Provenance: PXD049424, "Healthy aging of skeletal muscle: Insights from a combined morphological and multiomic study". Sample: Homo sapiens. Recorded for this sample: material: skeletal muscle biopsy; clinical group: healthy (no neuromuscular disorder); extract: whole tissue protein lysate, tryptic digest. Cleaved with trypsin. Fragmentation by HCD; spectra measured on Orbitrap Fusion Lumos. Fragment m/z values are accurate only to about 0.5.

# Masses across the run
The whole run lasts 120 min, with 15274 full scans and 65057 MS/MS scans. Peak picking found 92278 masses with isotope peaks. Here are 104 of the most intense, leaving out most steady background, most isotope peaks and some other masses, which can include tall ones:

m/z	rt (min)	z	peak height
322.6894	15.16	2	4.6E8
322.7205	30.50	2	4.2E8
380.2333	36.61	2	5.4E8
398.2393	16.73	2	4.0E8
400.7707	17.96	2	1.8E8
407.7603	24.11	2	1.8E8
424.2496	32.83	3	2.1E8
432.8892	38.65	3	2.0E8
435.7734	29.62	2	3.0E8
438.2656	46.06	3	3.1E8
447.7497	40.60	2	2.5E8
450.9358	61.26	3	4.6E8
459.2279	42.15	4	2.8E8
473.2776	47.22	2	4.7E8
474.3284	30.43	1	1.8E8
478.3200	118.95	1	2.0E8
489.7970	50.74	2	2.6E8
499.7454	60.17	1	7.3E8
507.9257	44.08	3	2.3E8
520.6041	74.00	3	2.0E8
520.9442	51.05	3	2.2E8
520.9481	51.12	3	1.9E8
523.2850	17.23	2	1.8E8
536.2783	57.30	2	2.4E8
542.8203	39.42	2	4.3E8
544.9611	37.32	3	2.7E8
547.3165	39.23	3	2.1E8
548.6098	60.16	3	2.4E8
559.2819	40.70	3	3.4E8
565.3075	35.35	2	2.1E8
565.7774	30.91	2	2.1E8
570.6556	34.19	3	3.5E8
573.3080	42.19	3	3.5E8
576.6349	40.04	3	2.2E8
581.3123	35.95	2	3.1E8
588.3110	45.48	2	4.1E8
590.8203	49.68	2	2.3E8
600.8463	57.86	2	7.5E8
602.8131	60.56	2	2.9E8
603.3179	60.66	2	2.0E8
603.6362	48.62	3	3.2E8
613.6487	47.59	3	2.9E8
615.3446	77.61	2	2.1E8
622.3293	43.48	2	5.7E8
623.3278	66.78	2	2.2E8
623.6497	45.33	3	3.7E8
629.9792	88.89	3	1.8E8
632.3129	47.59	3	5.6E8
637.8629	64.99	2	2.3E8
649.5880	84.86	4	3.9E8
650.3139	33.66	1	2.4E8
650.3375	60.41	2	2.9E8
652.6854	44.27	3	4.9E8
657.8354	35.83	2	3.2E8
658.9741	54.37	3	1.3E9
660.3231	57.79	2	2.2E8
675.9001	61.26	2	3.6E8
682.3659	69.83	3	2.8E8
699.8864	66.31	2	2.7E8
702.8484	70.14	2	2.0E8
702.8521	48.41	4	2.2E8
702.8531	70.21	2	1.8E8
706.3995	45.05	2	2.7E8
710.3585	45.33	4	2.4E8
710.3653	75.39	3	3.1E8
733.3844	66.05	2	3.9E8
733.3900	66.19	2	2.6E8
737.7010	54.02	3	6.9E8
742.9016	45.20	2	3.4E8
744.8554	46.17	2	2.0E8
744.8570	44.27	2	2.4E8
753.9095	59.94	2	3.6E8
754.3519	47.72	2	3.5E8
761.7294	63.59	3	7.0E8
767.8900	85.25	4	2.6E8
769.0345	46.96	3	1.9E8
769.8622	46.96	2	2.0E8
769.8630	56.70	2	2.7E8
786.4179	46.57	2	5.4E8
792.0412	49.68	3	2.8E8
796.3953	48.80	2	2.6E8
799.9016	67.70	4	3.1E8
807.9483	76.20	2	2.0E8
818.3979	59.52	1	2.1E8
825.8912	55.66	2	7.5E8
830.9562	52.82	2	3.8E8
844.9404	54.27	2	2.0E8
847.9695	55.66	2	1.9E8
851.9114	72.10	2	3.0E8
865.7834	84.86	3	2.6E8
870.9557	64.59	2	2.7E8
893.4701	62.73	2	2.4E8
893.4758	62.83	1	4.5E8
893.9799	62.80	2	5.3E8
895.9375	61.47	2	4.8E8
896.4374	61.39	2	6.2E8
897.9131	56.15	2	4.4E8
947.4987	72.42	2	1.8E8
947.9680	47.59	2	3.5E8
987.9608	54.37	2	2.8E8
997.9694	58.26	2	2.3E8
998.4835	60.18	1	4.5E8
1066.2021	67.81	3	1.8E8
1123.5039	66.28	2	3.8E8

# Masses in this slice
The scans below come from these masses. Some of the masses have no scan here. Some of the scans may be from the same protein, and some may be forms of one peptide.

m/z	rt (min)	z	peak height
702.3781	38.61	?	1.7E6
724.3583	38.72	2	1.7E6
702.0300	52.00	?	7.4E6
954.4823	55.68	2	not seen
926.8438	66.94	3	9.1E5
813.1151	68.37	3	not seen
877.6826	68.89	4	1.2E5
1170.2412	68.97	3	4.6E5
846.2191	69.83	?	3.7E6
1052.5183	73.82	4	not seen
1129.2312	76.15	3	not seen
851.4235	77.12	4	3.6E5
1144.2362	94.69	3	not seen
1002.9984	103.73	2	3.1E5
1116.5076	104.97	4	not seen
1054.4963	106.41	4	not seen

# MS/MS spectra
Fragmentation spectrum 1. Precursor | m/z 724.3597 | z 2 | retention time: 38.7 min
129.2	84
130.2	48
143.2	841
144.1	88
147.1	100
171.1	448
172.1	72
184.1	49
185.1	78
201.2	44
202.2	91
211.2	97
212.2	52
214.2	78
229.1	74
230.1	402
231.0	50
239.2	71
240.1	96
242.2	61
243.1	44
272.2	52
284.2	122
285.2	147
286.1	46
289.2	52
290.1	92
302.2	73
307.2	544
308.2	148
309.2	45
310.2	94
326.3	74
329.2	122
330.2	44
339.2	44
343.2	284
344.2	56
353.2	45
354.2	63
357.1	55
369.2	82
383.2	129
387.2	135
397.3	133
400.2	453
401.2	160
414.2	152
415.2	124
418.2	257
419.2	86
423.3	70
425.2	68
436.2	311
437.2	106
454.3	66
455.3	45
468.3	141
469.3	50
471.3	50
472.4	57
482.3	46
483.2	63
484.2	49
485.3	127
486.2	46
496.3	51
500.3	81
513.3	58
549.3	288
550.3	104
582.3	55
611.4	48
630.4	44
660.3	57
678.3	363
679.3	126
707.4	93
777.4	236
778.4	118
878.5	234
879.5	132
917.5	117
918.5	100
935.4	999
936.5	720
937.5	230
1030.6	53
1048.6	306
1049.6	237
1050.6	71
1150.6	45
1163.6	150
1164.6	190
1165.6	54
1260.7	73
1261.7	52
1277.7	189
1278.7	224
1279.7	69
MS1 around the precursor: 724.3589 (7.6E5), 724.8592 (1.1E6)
Peptide matches:
1. AVNDLGTVEIEC(cam)K | 99%
Identified fragments:
129.2,y1-H2O
143.2,a2
147.1,y1
171.1,b2
285.2,b3
289.2,y2-H2O
290.1,y2-NH3
307.2,y2
383.2,b4-NH3
400.2,b4
401.2,b4 iso1
418.2,y3-H2O
436.2,y3
437.2,y3 iso1
468.3,y8++
485.3,a5
496.3,b5-NH3
513.3,b5
549.3,y4
550.3,y4 iso1
582.3,y10++
660.3,y5-H2O
678.3,y5
679.3,y5 iso1
777.4,y6
778.4,y6 iso1
878.5,y7
879.5,y7 iso1
917.5,y8-H2O
935.4,y8
936.5,y8 iso1
1030.6,y9-H2O
1048.6,y9
1049.6,y9 iso1
1163.6,y10
1260.7,y11-NH3
1261.7,y11-NH3 iso1
1277.7,y11

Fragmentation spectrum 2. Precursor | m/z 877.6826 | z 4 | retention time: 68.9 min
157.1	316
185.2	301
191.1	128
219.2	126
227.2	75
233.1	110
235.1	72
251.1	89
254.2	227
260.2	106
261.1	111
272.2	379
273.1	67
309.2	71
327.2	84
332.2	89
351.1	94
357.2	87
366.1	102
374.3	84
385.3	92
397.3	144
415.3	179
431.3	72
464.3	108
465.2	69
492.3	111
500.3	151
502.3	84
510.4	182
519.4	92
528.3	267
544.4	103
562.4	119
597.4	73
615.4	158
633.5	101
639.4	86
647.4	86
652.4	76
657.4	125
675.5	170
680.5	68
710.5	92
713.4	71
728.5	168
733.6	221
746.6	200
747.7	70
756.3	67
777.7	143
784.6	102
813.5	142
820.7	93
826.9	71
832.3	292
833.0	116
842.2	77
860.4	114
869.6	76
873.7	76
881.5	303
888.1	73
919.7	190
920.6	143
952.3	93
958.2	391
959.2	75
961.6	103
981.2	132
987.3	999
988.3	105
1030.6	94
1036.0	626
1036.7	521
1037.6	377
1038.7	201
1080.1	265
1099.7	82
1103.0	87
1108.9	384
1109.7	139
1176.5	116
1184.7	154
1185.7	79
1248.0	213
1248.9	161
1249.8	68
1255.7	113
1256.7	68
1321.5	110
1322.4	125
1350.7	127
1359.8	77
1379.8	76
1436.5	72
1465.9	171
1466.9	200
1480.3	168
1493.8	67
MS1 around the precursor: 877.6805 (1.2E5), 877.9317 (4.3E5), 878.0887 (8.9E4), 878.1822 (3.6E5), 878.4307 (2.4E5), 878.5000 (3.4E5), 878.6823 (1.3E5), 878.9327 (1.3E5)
Peptide matches:
1. ALSMFSDDFGSFMRPHSEPLAFPARPGGAGNIK | 99%
Identified fragments:
157.1,a2
185.2,b2
254.2,b3-H2O
260.2,y2
272.2,b3
357.2,y8++ or y3-NH3
374.3,y3
385.3,b4-H2O
431.3,y4
502.3,y5
519.4,y11++
713.4,y8
733.6,y15++
869.6,y9
881.5,y25+++
919.7,y26+++
987.3,y28+++
1036.0,y29+++
1036.7,y20++
1108.9,y31+++
1184.7,y12
1185.7,y12 iso1
1248.0,y24++
1255.7,y13
1256.7,y13 iso1
1321.5,y25++
1350.7,y14-H2O
1465.9,y15

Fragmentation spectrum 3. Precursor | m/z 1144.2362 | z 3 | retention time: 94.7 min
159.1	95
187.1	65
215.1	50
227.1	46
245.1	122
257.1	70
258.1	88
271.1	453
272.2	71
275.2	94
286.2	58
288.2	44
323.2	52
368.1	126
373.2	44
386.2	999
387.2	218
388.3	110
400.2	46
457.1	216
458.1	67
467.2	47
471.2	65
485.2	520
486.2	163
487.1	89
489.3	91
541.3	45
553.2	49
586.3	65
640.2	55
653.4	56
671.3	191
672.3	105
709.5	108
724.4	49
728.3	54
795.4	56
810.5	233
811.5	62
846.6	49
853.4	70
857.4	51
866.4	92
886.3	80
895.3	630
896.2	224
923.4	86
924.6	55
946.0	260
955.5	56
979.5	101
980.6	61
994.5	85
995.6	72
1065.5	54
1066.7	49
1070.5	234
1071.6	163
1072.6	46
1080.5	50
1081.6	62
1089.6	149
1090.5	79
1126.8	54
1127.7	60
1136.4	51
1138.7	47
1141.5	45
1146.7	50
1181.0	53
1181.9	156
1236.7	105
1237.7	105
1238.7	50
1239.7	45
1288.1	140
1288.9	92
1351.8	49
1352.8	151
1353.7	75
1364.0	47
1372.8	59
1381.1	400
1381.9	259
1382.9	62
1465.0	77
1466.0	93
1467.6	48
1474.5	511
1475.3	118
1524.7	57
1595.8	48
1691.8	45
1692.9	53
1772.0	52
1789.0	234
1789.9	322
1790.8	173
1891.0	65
Peptide matches:
1. (fo)-IEDVWGENVALTWTPPKDDGNAAITGYTIQK | 90%
Identified fragments:
159.1,immonium W
257.1,y2-H2O
271.1,b2
275.2,y2
368.1,b3-H2O
386.2,b3
387.2,b3 iso1
388.3,y3
467.2,b4-H2O
485.2,b4
486.2,b4 iso1
489.3,y4
671.3,b5
672.3,b5 iso1
709.5,y6
728.3,b6
810.5,y7
811.5,y7 iso1
846.6,y16++
857.4,b7
895.3,y17++
923.4,y8
924.6,y8 iso1
946.0,y18++
994.5,y9
1065.5,y10
1070.5,b9
1071.6,b9 iso1
1126.8,b20++
1141.5,b10
1236.7,y12
1288.1,y24++
1351.8,y13
1381.1,y26++ or b26-H2O++
1524.7,b13-NH3
1691.8,y16
1692.9,y16 iso1
1772.0,y17-NH3
1789.0,y17
1789.9,y17 iso1

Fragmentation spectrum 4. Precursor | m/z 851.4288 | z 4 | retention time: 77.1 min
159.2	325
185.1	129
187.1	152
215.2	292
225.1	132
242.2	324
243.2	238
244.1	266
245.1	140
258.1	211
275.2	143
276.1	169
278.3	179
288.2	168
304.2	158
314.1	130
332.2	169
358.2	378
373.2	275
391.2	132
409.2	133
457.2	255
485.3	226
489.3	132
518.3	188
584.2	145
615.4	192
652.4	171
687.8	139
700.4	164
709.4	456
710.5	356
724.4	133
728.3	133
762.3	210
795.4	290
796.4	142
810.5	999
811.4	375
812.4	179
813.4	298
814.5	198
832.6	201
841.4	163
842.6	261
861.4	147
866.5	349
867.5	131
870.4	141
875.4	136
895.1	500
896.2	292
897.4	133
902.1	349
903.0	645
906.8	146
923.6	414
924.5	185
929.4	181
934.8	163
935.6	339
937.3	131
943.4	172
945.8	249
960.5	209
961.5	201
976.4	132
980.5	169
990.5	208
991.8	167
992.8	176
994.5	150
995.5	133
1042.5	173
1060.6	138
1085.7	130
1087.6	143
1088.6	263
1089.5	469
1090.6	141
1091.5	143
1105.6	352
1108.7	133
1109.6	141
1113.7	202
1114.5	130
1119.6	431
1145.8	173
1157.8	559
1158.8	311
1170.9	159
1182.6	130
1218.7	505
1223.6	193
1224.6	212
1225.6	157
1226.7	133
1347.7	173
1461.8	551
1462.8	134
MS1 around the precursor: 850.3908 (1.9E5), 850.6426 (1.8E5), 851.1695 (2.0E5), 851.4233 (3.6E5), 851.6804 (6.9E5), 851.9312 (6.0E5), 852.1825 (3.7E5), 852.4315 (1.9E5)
Against scan 3, this peptide measures about 28.00 Da lighter. Recurring here: scan 3's y2, y4, y6, y7, y8, y9, y17++ and y18++. Moved by the same mass: that scan's b3 to 358.2, b4 to 457.2, b6 to 700.4, b9 to 1042.5, b10 to 1113.7.
Peptide matches:
1. IEDVWGENVALTWTPPKDDGNAAITGYTIQK | 99%
Identified fragments:
159.2,immonium W
215.2,a2
225.1,b2-H2O
275.2,y2
358.2,b3
457.2,b4
489.3,y4
652.4,y5
700.4,b6
709.4,y6
810.5,y7
811.4,y7 iso1
895.1,y17++
902.1,y25+++
923.6,y8
924.5,y8 iso1
943.4,b8
945.8,y18++
994.5,y9
1042.5,b9
1089.5,y20++
1113.7,b10
1114.5,b10 iso1
1145.8,y21++
1347.7,b25++

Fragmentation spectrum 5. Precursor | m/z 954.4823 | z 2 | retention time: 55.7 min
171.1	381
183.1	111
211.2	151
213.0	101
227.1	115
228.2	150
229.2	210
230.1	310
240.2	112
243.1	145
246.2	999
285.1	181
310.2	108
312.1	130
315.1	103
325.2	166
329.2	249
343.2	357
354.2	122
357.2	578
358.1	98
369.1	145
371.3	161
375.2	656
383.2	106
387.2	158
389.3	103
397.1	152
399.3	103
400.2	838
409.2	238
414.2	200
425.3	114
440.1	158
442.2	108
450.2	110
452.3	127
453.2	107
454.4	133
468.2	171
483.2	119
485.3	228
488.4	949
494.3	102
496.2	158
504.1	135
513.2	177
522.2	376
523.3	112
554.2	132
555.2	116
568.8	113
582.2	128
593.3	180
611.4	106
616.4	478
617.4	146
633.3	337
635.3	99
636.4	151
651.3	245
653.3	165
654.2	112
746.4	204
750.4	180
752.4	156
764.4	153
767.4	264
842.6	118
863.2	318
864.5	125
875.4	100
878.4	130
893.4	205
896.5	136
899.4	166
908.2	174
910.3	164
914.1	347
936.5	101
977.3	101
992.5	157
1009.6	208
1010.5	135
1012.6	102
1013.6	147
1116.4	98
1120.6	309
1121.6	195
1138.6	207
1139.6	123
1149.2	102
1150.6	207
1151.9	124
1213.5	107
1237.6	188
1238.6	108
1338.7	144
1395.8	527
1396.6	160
Relative to scan 1, the neutral mass is about 460.25 Da heavier. Shared peaks include that scan's b2, b3, b4 and b5. Shifted by that mass: that scan's y2 to 767.4 (y6 here), y3 to 896.5 (y7 here), y4 to 1009.6 (y8 here), y5 to 1138.6 (y9 here), y6 to 1237.6 (y10 here).
Peptide matches:
1. AVNDLGTVEIEC(triox)KLEVK | 90%
Identified fragments:
171.1,b2
228.2,y2-H2O
229.2,y2-NH3
246.2,y2
285.1,b3
375.2,y3
383.2,b4-NH3
400.2,b4
485.3,a5
488.4,y4
513.2,b5
616.4,y5
617.4,y5 iso1
653.3,b7-H2O
750.4,y6-NH3
752.4,b8-H2O
767.4,y6
878.4,y7-H2O
896.5,y7
899.4,b9
1009.6,y8
1010.5,y8 iso1
1012.6,b10
1138.6,y9
1139.6,y9 iso1
1237.6,y10
1238.6,y10 iso1
1338.7,y11
1395.8,y12
1396.6,y12 iso1

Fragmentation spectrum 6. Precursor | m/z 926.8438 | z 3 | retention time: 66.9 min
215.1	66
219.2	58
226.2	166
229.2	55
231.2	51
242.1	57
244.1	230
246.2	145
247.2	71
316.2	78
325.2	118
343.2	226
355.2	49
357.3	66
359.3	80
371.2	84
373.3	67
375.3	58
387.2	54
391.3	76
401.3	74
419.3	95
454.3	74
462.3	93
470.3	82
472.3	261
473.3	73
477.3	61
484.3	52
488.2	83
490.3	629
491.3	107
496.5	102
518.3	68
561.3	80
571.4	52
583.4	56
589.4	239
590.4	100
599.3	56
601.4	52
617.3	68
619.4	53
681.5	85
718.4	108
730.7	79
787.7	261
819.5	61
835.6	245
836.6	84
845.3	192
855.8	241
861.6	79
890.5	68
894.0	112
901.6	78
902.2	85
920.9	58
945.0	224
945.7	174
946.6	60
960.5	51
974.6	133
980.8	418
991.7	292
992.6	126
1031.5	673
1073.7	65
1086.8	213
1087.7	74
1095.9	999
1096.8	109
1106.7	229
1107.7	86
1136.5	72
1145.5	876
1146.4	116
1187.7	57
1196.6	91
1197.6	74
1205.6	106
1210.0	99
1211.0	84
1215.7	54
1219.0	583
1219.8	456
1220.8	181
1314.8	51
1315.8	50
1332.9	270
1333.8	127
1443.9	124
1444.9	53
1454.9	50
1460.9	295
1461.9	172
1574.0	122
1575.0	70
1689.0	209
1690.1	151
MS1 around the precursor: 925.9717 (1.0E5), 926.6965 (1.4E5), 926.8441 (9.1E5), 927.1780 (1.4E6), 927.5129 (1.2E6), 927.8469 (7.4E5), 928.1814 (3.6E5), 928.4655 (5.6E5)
Peptide matches:
1. VDKFVETASIDIQIIDRPGPPQIVK | 90%
Identified fragments:
215.1,b2
229.2,y2-NH3
244.1,y4++
246.2,y2
325.2,b3-H2O
343.2,b3
359.3,y3
462.3,a4
470.3,y4-NH3
472.3,b4-H2O
490.3,b4
491.3,b4 iso1
496.5,y9++
571.4,b5-H2O
589.4,b5
590.4,b5 iso1
681.5,y6
718.4,b6
787.7,y14++
819.5,b7
835.6,y8
836.6,y8 iso1
845.3,y15++ or b23+++
855.8,y23+++
890.5,b8
901.6,y16++
945.0,y17++
960.5,b9-NH3
974.6,y9-NH3
980.8,y18++
991.7,y9
992.6,y9 iso1
1031.5,y19++
1073.7,b10-NH3
1086.8,y20-H2O++
1095.9,y20++
1106.7,y10
1107.7,y10 iso1
1145.5,y21++
1187.7,b11-H2O
1205.6,b11
1219.0,y22++
1219.8,y11
1220.8,y11 iso1
1332.9,y12
1333.8,y12 iso1
1443.9,y13-NH3
1444.9,y13-NH3 iso1
1460.9,y13
1461.9,y13 iso1
1574.0,y14
1575.0,y14 iso1
1689.0,y15
1690.1,y15 iso1

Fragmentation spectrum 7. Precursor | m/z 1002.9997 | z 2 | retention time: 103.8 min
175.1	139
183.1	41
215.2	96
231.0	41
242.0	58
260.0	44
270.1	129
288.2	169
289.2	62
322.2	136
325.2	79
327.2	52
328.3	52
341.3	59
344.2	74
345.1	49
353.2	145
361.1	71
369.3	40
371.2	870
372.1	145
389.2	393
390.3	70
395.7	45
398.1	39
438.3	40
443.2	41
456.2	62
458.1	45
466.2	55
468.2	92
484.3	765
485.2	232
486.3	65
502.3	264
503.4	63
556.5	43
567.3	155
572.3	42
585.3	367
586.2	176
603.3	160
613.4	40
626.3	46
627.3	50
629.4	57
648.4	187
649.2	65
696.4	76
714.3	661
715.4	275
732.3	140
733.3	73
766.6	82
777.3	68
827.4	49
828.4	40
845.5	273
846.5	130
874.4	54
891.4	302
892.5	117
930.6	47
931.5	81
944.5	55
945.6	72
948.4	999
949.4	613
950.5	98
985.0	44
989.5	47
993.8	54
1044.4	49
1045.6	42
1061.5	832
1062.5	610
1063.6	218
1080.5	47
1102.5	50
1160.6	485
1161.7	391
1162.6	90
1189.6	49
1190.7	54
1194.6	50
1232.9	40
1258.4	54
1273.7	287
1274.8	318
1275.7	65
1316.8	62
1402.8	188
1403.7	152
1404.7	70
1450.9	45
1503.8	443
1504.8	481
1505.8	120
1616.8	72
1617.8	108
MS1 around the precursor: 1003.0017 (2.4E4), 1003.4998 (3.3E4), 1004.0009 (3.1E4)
Peptide matches:
1. (fo)-TSATITELVIGNEYYFR | 80%
Identified fragments:
175.1,y1
270.1,b3-H2O
288.2,b3
322.2,y2
371.2,b4-H2O
372.1,b4-H2O iso1
389.2,b4
390.3,b4 iso1
468.2,y3-NH3
484.3,b5-H2O
485.2,y3
486.3,y3 iso1
502.3,b5
503.4,b5 iso1
585.3,b6-H2O
586.2,b6-H2O iso1
603.3,b6
648.4,y4
649.2,y4 iso1
714.3,b7-H2O
715.4,b7-H2O iso1
732.3,b7
733.3,b7 iso1
777.3,y5
827.4,b8-H2O
845.5,b8
846.5,b8 iso1
874.4,y6-NH3
891.4,y6
892.5,y6 iso1
931.5,y7-NH3
944.5,b9
948.4,y7
949.4,y7 iso1
1044.4,y8-NH3
1061.5,y8
1062.5,y8 iso1
1160.6,y9
1161.7,y9 iso1
1273.7,y10
1402.8,y11
1403.7,y11 iso1
1503.8,y12
1504.8,y12 iso1

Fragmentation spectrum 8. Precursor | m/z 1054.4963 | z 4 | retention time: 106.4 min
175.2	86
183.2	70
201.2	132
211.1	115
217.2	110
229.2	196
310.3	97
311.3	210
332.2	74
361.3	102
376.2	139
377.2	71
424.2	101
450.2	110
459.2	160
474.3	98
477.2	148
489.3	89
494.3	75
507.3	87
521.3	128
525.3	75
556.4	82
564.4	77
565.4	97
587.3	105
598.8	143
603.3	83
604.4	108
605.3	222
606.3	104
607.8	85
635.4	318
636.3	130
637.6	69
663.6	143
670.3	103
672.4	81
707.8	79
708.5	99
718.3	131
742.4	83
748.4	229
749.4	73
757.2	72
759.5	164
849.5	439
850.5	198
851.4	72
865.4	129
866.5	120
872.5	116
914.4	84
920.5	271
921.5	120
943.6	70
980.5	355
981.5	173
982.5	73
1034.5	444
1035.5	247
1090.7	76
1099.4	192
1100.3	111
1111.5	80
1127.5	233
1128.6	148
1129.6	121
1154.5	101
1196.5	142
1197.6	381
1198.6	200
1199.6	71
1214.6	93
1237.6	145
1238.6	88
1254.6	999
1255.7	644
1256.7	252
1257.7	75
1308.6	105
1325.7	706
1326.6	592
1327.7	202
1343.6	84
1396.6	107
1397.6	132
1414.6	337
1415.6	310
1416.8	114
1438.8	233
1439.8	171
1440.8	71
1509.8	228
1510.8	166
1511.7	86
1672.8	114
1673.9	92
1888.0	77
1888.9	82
Peptide matches:
1. NPVYEDFDFSEAPMFTQPLVNTYAIAGYNATLNC(cam)SVR | 99%
Identified fragments:
175.2,y1
311.3,b3
361.3,y3
474.3,b4
521.3,y4
564.4,b9++
603.3,b5
635.4,y5
636.3,y5 iso1
663.6,y12++
672.4,b11++
707.8,b12++
718.3,b6
748.4,y6
749.4,y6 iso1
849.5,y7
850.5,y7 iso1
865.4,b7
920.5,y8
921.5,y8 iso1
980.5,b8
981.5,b8 iso1
1034.5,y9
1035.5,y9 iso1
1099.4,y20++
1127.5,b9
1128.6,b9 iso1
1196.5,b10-H2O
1197.6,y10
1198.6,y10 iso1
1214.6,b10
1237.6,y11-NH3
1238.6,y11-NH3 iso1
1254.6,y11
1255.7,y11 iso1
1308.6,y12-NH3
1325.7,y12
1326.6,y12 iso1
1343.6,b11
1396.6,b12-H2O
1397.6,b12-NH3
1414.6,b12
1415.6,b12 iso1
1438.8,y13
1439.8,y13 iso1
1509.8,y14
1510.8,y14 iso1
1672.8,y15
1673.9,y15 iso1
1888.0,y17
1888.9,y17 iso1

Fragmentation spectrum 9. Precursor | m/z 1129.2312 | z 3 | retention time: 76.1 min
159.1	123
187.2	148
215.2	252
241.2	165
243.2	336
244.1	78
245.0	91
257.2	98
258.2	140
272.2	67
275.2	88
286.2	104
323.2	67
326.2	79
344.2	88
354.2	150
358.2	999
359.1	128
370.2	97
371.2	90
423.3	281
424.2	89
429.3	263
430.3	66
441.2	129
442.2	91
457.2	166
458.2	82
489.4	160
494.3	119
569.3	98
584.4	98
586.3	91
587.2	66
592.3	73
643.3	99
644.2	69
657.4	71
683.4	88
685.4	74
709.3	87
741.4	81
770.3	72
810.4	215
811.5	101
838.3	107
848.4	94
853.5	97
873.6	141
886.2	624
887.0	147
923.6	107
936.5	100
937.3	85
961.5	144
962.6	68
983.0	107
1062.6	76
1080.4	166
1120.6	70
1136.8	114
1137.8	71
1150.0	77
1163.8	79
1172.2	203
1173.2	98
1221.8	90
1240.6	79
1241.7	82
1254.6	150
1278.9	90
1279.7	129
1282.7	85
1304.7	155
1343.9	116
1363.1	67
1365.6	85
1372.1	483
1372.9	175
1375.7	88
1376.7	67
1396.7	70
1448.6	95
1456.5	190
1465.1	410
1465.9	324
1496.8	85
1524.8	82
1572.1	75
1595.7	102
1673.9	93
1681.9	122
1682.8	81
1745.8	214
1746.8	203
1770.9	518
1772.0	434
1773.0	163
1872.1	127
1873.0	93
Against scan 4, the neutral mass is about 17.01 Da lighter. Recurring here: scan 4's b3, b4, y2, y4, y6, y7 and y8. Moved by the same mass, divided by the ion's charge: scan 4's y17++ to 886.2.
Peptide matches:
1. IEDVWGENVALTWTPPKDDGN(-nh3)AAITGYTIQK | 65%
Identified fragments:
159.1,immonium W
215.2,a2
243.2,b2
257.2,y2-H2O
258.2,y2-NH3
275.2,y2
358.2,b3
359.1,b3 iso1
370.2,y3-H2O
429.3,a4
457.2,b4
489.4,y4
643.3,b5
709.3,y6
810.4,y7
811.5,y7 iso1
838.3,y16++
886.2,y17++
923.6,y8
1163.8,y22-H2O++
1343.9,y25++
1372.1,y26++
1456.5,y27-H2O++
1465.1,y27++
1496.8,b13-NH3
1572.1,y29++

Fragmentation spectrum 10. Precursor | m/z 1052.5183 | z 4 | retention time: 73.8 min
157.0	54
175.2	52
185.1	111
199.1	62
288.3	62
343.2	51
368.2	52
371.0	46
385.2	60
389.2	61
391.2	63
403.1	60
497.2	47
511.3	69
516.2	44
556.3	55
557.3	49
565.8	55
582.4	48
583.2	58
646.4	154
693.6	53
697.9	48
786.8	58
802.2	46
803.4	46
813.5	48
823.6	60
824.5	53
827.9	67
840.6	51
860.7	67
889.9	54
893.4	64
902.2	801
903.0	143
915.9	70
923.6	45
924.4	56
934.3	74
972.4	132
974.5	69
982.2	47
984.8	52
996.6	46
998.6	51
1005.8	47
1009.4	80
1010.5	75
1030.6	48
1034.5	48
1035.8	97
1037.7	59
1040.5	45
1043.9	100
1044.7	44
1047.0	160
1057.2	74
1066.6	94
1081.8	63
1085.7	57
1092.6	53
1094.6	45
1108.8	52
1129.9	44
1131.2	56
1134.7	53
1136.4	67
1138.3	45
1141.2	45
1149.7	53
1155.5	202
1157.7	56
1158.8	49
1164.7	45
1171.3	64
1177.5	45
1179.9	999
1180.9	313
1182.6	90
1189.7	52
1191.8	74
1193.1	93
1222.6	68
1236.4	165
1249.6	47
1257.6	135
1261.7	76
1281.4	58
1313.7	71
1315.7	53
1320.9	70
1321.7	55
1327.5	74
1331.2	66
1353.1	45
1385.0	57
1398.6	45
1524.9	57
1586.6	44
Peptide matches:
1. LAADGTVMNTFAHKC(triox)QLPEDVDPTSVTSALREDGSLTIR | 35%
Identified fragments:
175.2,y1
185.1,b2
288.3,y2
389.2,y3
511.3,b6-H2O
646.4,y6
902.2,y17++
974.5,b10
1009.4,y19++
1066.6,y20++
1131.2,y21++
1179.9,y22++
1236.4,y23++

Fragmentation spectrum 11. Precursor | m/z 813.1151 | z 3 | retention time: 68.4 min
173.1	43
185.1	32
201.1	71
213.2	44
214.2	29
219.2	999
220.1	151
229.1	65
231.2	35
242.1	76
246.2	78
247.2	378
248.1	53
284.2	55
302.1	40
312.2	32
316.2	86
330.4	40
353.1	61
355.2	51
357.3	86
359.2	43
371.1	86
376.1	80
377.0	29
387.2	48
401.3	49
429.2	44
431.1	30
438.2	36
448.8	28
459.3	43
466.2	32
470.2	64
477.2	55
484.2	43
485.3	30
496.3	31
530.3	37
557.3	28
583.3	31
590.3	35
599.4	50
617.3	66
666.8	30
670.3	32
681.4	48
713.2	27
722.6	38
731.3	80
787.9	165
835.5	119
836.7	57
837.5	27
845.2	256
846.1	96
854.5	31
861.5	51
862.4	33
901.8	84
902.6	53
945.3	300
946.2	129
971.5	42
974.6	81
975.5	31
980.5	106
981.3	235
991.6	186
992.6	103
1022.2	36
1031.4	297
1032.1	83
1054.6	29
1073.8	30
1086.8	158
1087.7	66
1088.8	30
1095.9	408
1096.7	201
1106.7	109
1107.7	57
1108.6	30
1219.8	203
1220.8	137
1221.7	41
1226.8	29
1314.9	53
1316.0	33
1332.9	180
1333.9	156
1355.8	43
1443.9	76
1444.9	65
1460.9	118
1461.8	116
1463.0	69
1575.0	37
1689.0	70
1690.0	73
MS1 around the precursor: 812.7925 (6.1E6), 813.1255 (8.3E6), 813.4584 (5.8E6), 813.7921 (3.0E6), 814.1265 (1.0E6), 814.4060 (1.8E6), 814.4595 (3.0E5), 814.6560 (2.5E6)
Relative to scan 6, this peptide measures about 341.19 Da lighter. The peaks in common include scan 6's y9++, y10, y11, y12, y14++, y17++, y18++ and y20++.
Peptide matches:
1. FVETASIDIQ(deam)IIDRPGPPQIVK | 90%
Identified fragments:
219.2,a2
246.2,y2
247.2,b2
459.3,b4-H2O
477.2,b4
496.3,y9++
530.3,b5-H2O
617.3,b6-H2O
681.4,y6
787.9,y14++
835.5,y8
945.3,y17++
974.6,y9-NH3
975.5,y9-NH3 iso1
981.3,y18++
991.6,y9
992.6,y9 iso1
1095.9,y20++
1106.7,y10
1107.7,y10 iso1
1219.8,y11
1220.8,y11 iso1
1332.9,y12
1333.9,y12 iso1
1443.9,y13-H2O
1444.9,y13-H2O iso1
1575.0,y14

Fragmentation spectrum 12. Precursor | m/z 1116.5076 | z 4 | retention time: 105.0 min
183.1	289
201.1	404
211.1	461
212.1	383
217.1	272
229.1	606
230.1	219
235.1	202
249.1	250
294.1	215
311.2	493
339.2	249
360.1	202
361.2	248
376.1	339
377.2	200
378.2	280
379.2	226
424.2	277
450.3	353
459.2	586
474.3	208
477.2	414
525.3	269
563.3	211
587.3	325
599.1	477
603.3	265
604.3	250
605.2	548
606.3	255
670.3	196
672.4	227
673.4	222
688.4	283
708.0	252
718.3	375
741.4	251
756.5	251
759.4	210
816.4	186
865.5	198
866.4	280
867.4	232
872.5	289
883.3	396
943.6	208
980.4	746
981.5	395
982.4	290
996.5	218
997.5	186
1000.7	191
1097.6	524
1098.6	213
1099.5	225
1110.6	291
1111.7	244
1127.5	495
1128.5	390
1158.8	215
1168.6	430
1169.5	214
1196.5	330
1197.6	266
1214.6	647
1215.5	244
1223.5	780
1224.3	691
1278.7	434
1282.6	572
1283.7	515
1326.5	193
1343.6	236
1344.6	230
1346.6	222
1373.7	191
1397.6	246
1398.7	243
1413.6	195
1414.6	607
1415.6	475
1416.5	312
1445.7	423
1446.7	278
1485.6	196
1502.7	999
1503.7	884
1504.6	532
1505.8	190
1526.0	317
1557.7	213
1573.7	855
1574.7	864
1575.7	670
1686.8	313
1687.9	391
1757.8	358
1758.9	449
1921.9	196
Compared with scan 8, the neutral mass is about 248.05 Da heavier. The peaks in common include scan 8's b8, b9, b10, b11, b11++, b12, b12++ and y3. Shifted by that mass: that scan's y5 to 883.3, y6 to 996.5, y7 to 1097.6, y8 to 1168.6, y9 to 1282.6.
Peptide matches:
1. NPVYEDFDFSEAPMFTQPLVNTYAIAGYNATLNC(gsh)SVR | 85%
Identified fragments:
294.1,b3-NH3
311.2,b3
361.2,y3
474.3,b4
603.3,b5
672.4,b11++
708.0,b12++
718.3,b6
756.5,b13++
865.5,b7
866.4,y5-NH3
883.3,y5
980.4,b8
981.5,b8 iso1
996.5,y6
1097.6,y7
1098.6,y7 iso1
1099.5,a9
1127.5,b9
1128.5,b9 iso1
1168.6,y8
1169.5,y8 iso1
1196.5,b10-H2O
1214.6,b10
1215.5,b10 iso1
1223.5,y20++
1282.6,y9
1283.7,y9 iso1
1326.5,b11-NH3
1343.6,b11
1344.6,b11 iso1
1397.6,b12-NH3
1398.7,b12-NH3 iso1
1414.6,b12
1415.6,b12 iso1
1445.7,y10
1446.7,y10 iso1
1485.6,y11-NH3
1502.7,y11
1503.7,y11 iso1
1573.7,y12
1574.7,y12 iso1
1686.8,y13
1687.9,y13 iso1
1757.8,y14
1758.9,y14 iso1
1921.9,y32-H2O++

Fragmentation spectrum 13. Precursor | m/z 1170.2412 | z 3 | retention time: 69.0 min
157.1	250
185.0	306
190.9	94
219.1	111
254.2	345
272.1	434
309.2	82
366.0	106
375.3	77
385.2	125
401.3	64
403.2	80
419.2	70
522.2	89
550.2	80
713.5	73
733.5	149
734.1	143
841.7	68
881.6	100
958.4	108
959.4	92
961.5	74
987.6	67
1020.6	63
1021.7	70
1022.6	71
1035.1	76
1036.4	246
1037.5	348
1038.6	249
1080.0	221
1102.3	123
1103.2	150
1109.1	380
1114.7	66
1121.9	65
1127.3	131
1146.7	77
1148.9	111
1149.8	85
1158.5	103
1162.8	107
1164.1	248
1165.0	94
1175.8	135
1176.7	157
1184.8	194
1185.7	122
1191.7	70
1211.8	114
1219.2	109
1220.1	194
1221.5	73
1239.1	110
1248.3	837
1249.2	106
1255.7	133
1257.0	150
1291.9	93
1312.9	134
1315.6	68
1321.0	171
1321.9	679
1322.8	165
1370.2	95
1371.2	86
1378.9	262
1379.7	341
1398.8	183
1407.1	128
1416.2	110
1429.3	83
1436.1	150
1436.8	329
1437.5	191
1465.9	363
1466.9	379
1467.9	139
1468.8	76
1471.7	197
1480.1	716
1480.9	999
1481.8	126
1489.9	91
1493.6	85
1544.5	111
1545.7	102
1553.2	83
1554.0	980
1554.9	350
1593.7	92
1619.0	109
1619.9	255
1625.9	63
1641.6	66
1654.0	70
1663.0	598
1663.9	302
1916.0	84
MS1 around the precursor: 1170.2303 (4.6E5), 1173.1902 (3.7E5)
Peptide matches:
1. ALSMFSDDFGSFMRPHSEPLAFPARPGGAGNIK via the M+1 peak | 85%
Identified fragments:
157.1,a2
185.0,b2
254.2,b3-H2O
272.1,b3
375.3,a4
385.2,b4-H2O
403.2,b4
522.2,a5
550.2,b5
713.5,y8
733.5,y15++
841.7,y17++
958.4,y19++
1036.4,y20++
1037.5,y11
1038.6,y11 iso1
1102.3,y21++
1127.3,b20++
1158.5,b11
1162.8,b21++
1164.1,parent-H2O+++
1175.8,y22++
1184.8,y12
1185.7,y12 iso1
1219.2,y23++
1255.7,y13
1321.0,y25++
1378.9,y26++
1436.1,y27++
1465.9,y15
1480.1,y28++
1553.2,y29++
1619.0,y30++
1916.0,y19

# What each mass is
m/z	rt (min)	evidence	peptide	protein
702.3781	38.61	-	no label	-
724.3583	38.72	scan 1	AVNDLGTVEIEC(cam)K	MYBPC1
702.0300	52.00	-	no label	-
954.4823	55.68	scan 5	AVNDLGTVEIEC(triox)KLEVK	MYBPC1
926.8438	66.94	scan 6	VDKFVETASIDIQIIDRPGPPQIVK	MYBPC1
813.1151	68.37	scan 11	FVETASIDIQ(deam)IIDRPGPPQIVK	MYBPC1
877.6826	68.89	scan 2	ALSMFSDDFGSFMRPHSEPLAFPARPGGAGNIK	HSPB7
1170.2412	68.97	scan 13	ALSMFSDDFGSFMRPHSEPLAFPARPGGAGNIK via the M+1 peak	HSPB7
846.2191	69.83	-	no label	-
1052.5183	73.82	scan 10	LAADGTVMNTFAHKC(triox)QLPEDVDPTSVTSALREDGSLTIR (only a guess)	HSPB7, if the peptide is right
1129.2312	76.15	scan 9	IEDVWGENVALTWTPPKDDGN(-nh3)AAITGYTIQK (uncertain)	MYBPC1, if the peptide is right
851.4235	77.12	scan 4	IEDVWGENVALTWTPPKDDGNAAITGYTIQK	MYBPC1
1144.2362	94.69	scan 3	(fo)-IEDVWGENVALTWTPPKDDGNAAITGYTIQK	MYBPC1
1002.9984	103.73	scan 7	(fo)-TSATITELVIGNEYYFR (uncertain)	MYBPC1, if the peptide is right
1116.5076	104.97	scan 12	NPVYEDFDFSEAPMFTQPLVNTYAIAGYNATLNC(gsh)SVR	MYBPC1
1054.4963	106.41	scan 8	NPVYEDFDFSEAPMFTQPLVNTYAIAGYNATLNC(cam)SVR	MYBPC1

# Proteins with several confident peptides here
- Scans 1, 3, 4, 5, 6, 8, 11 and 12: 6 peptides of Myosin-binding protein C, slow-type (MYBPC1, Q00872). These scans cover residues 915-970, 1035-1071 and 1121-1137 of its 1141 residues. Scans 7 and 9 may belong here too.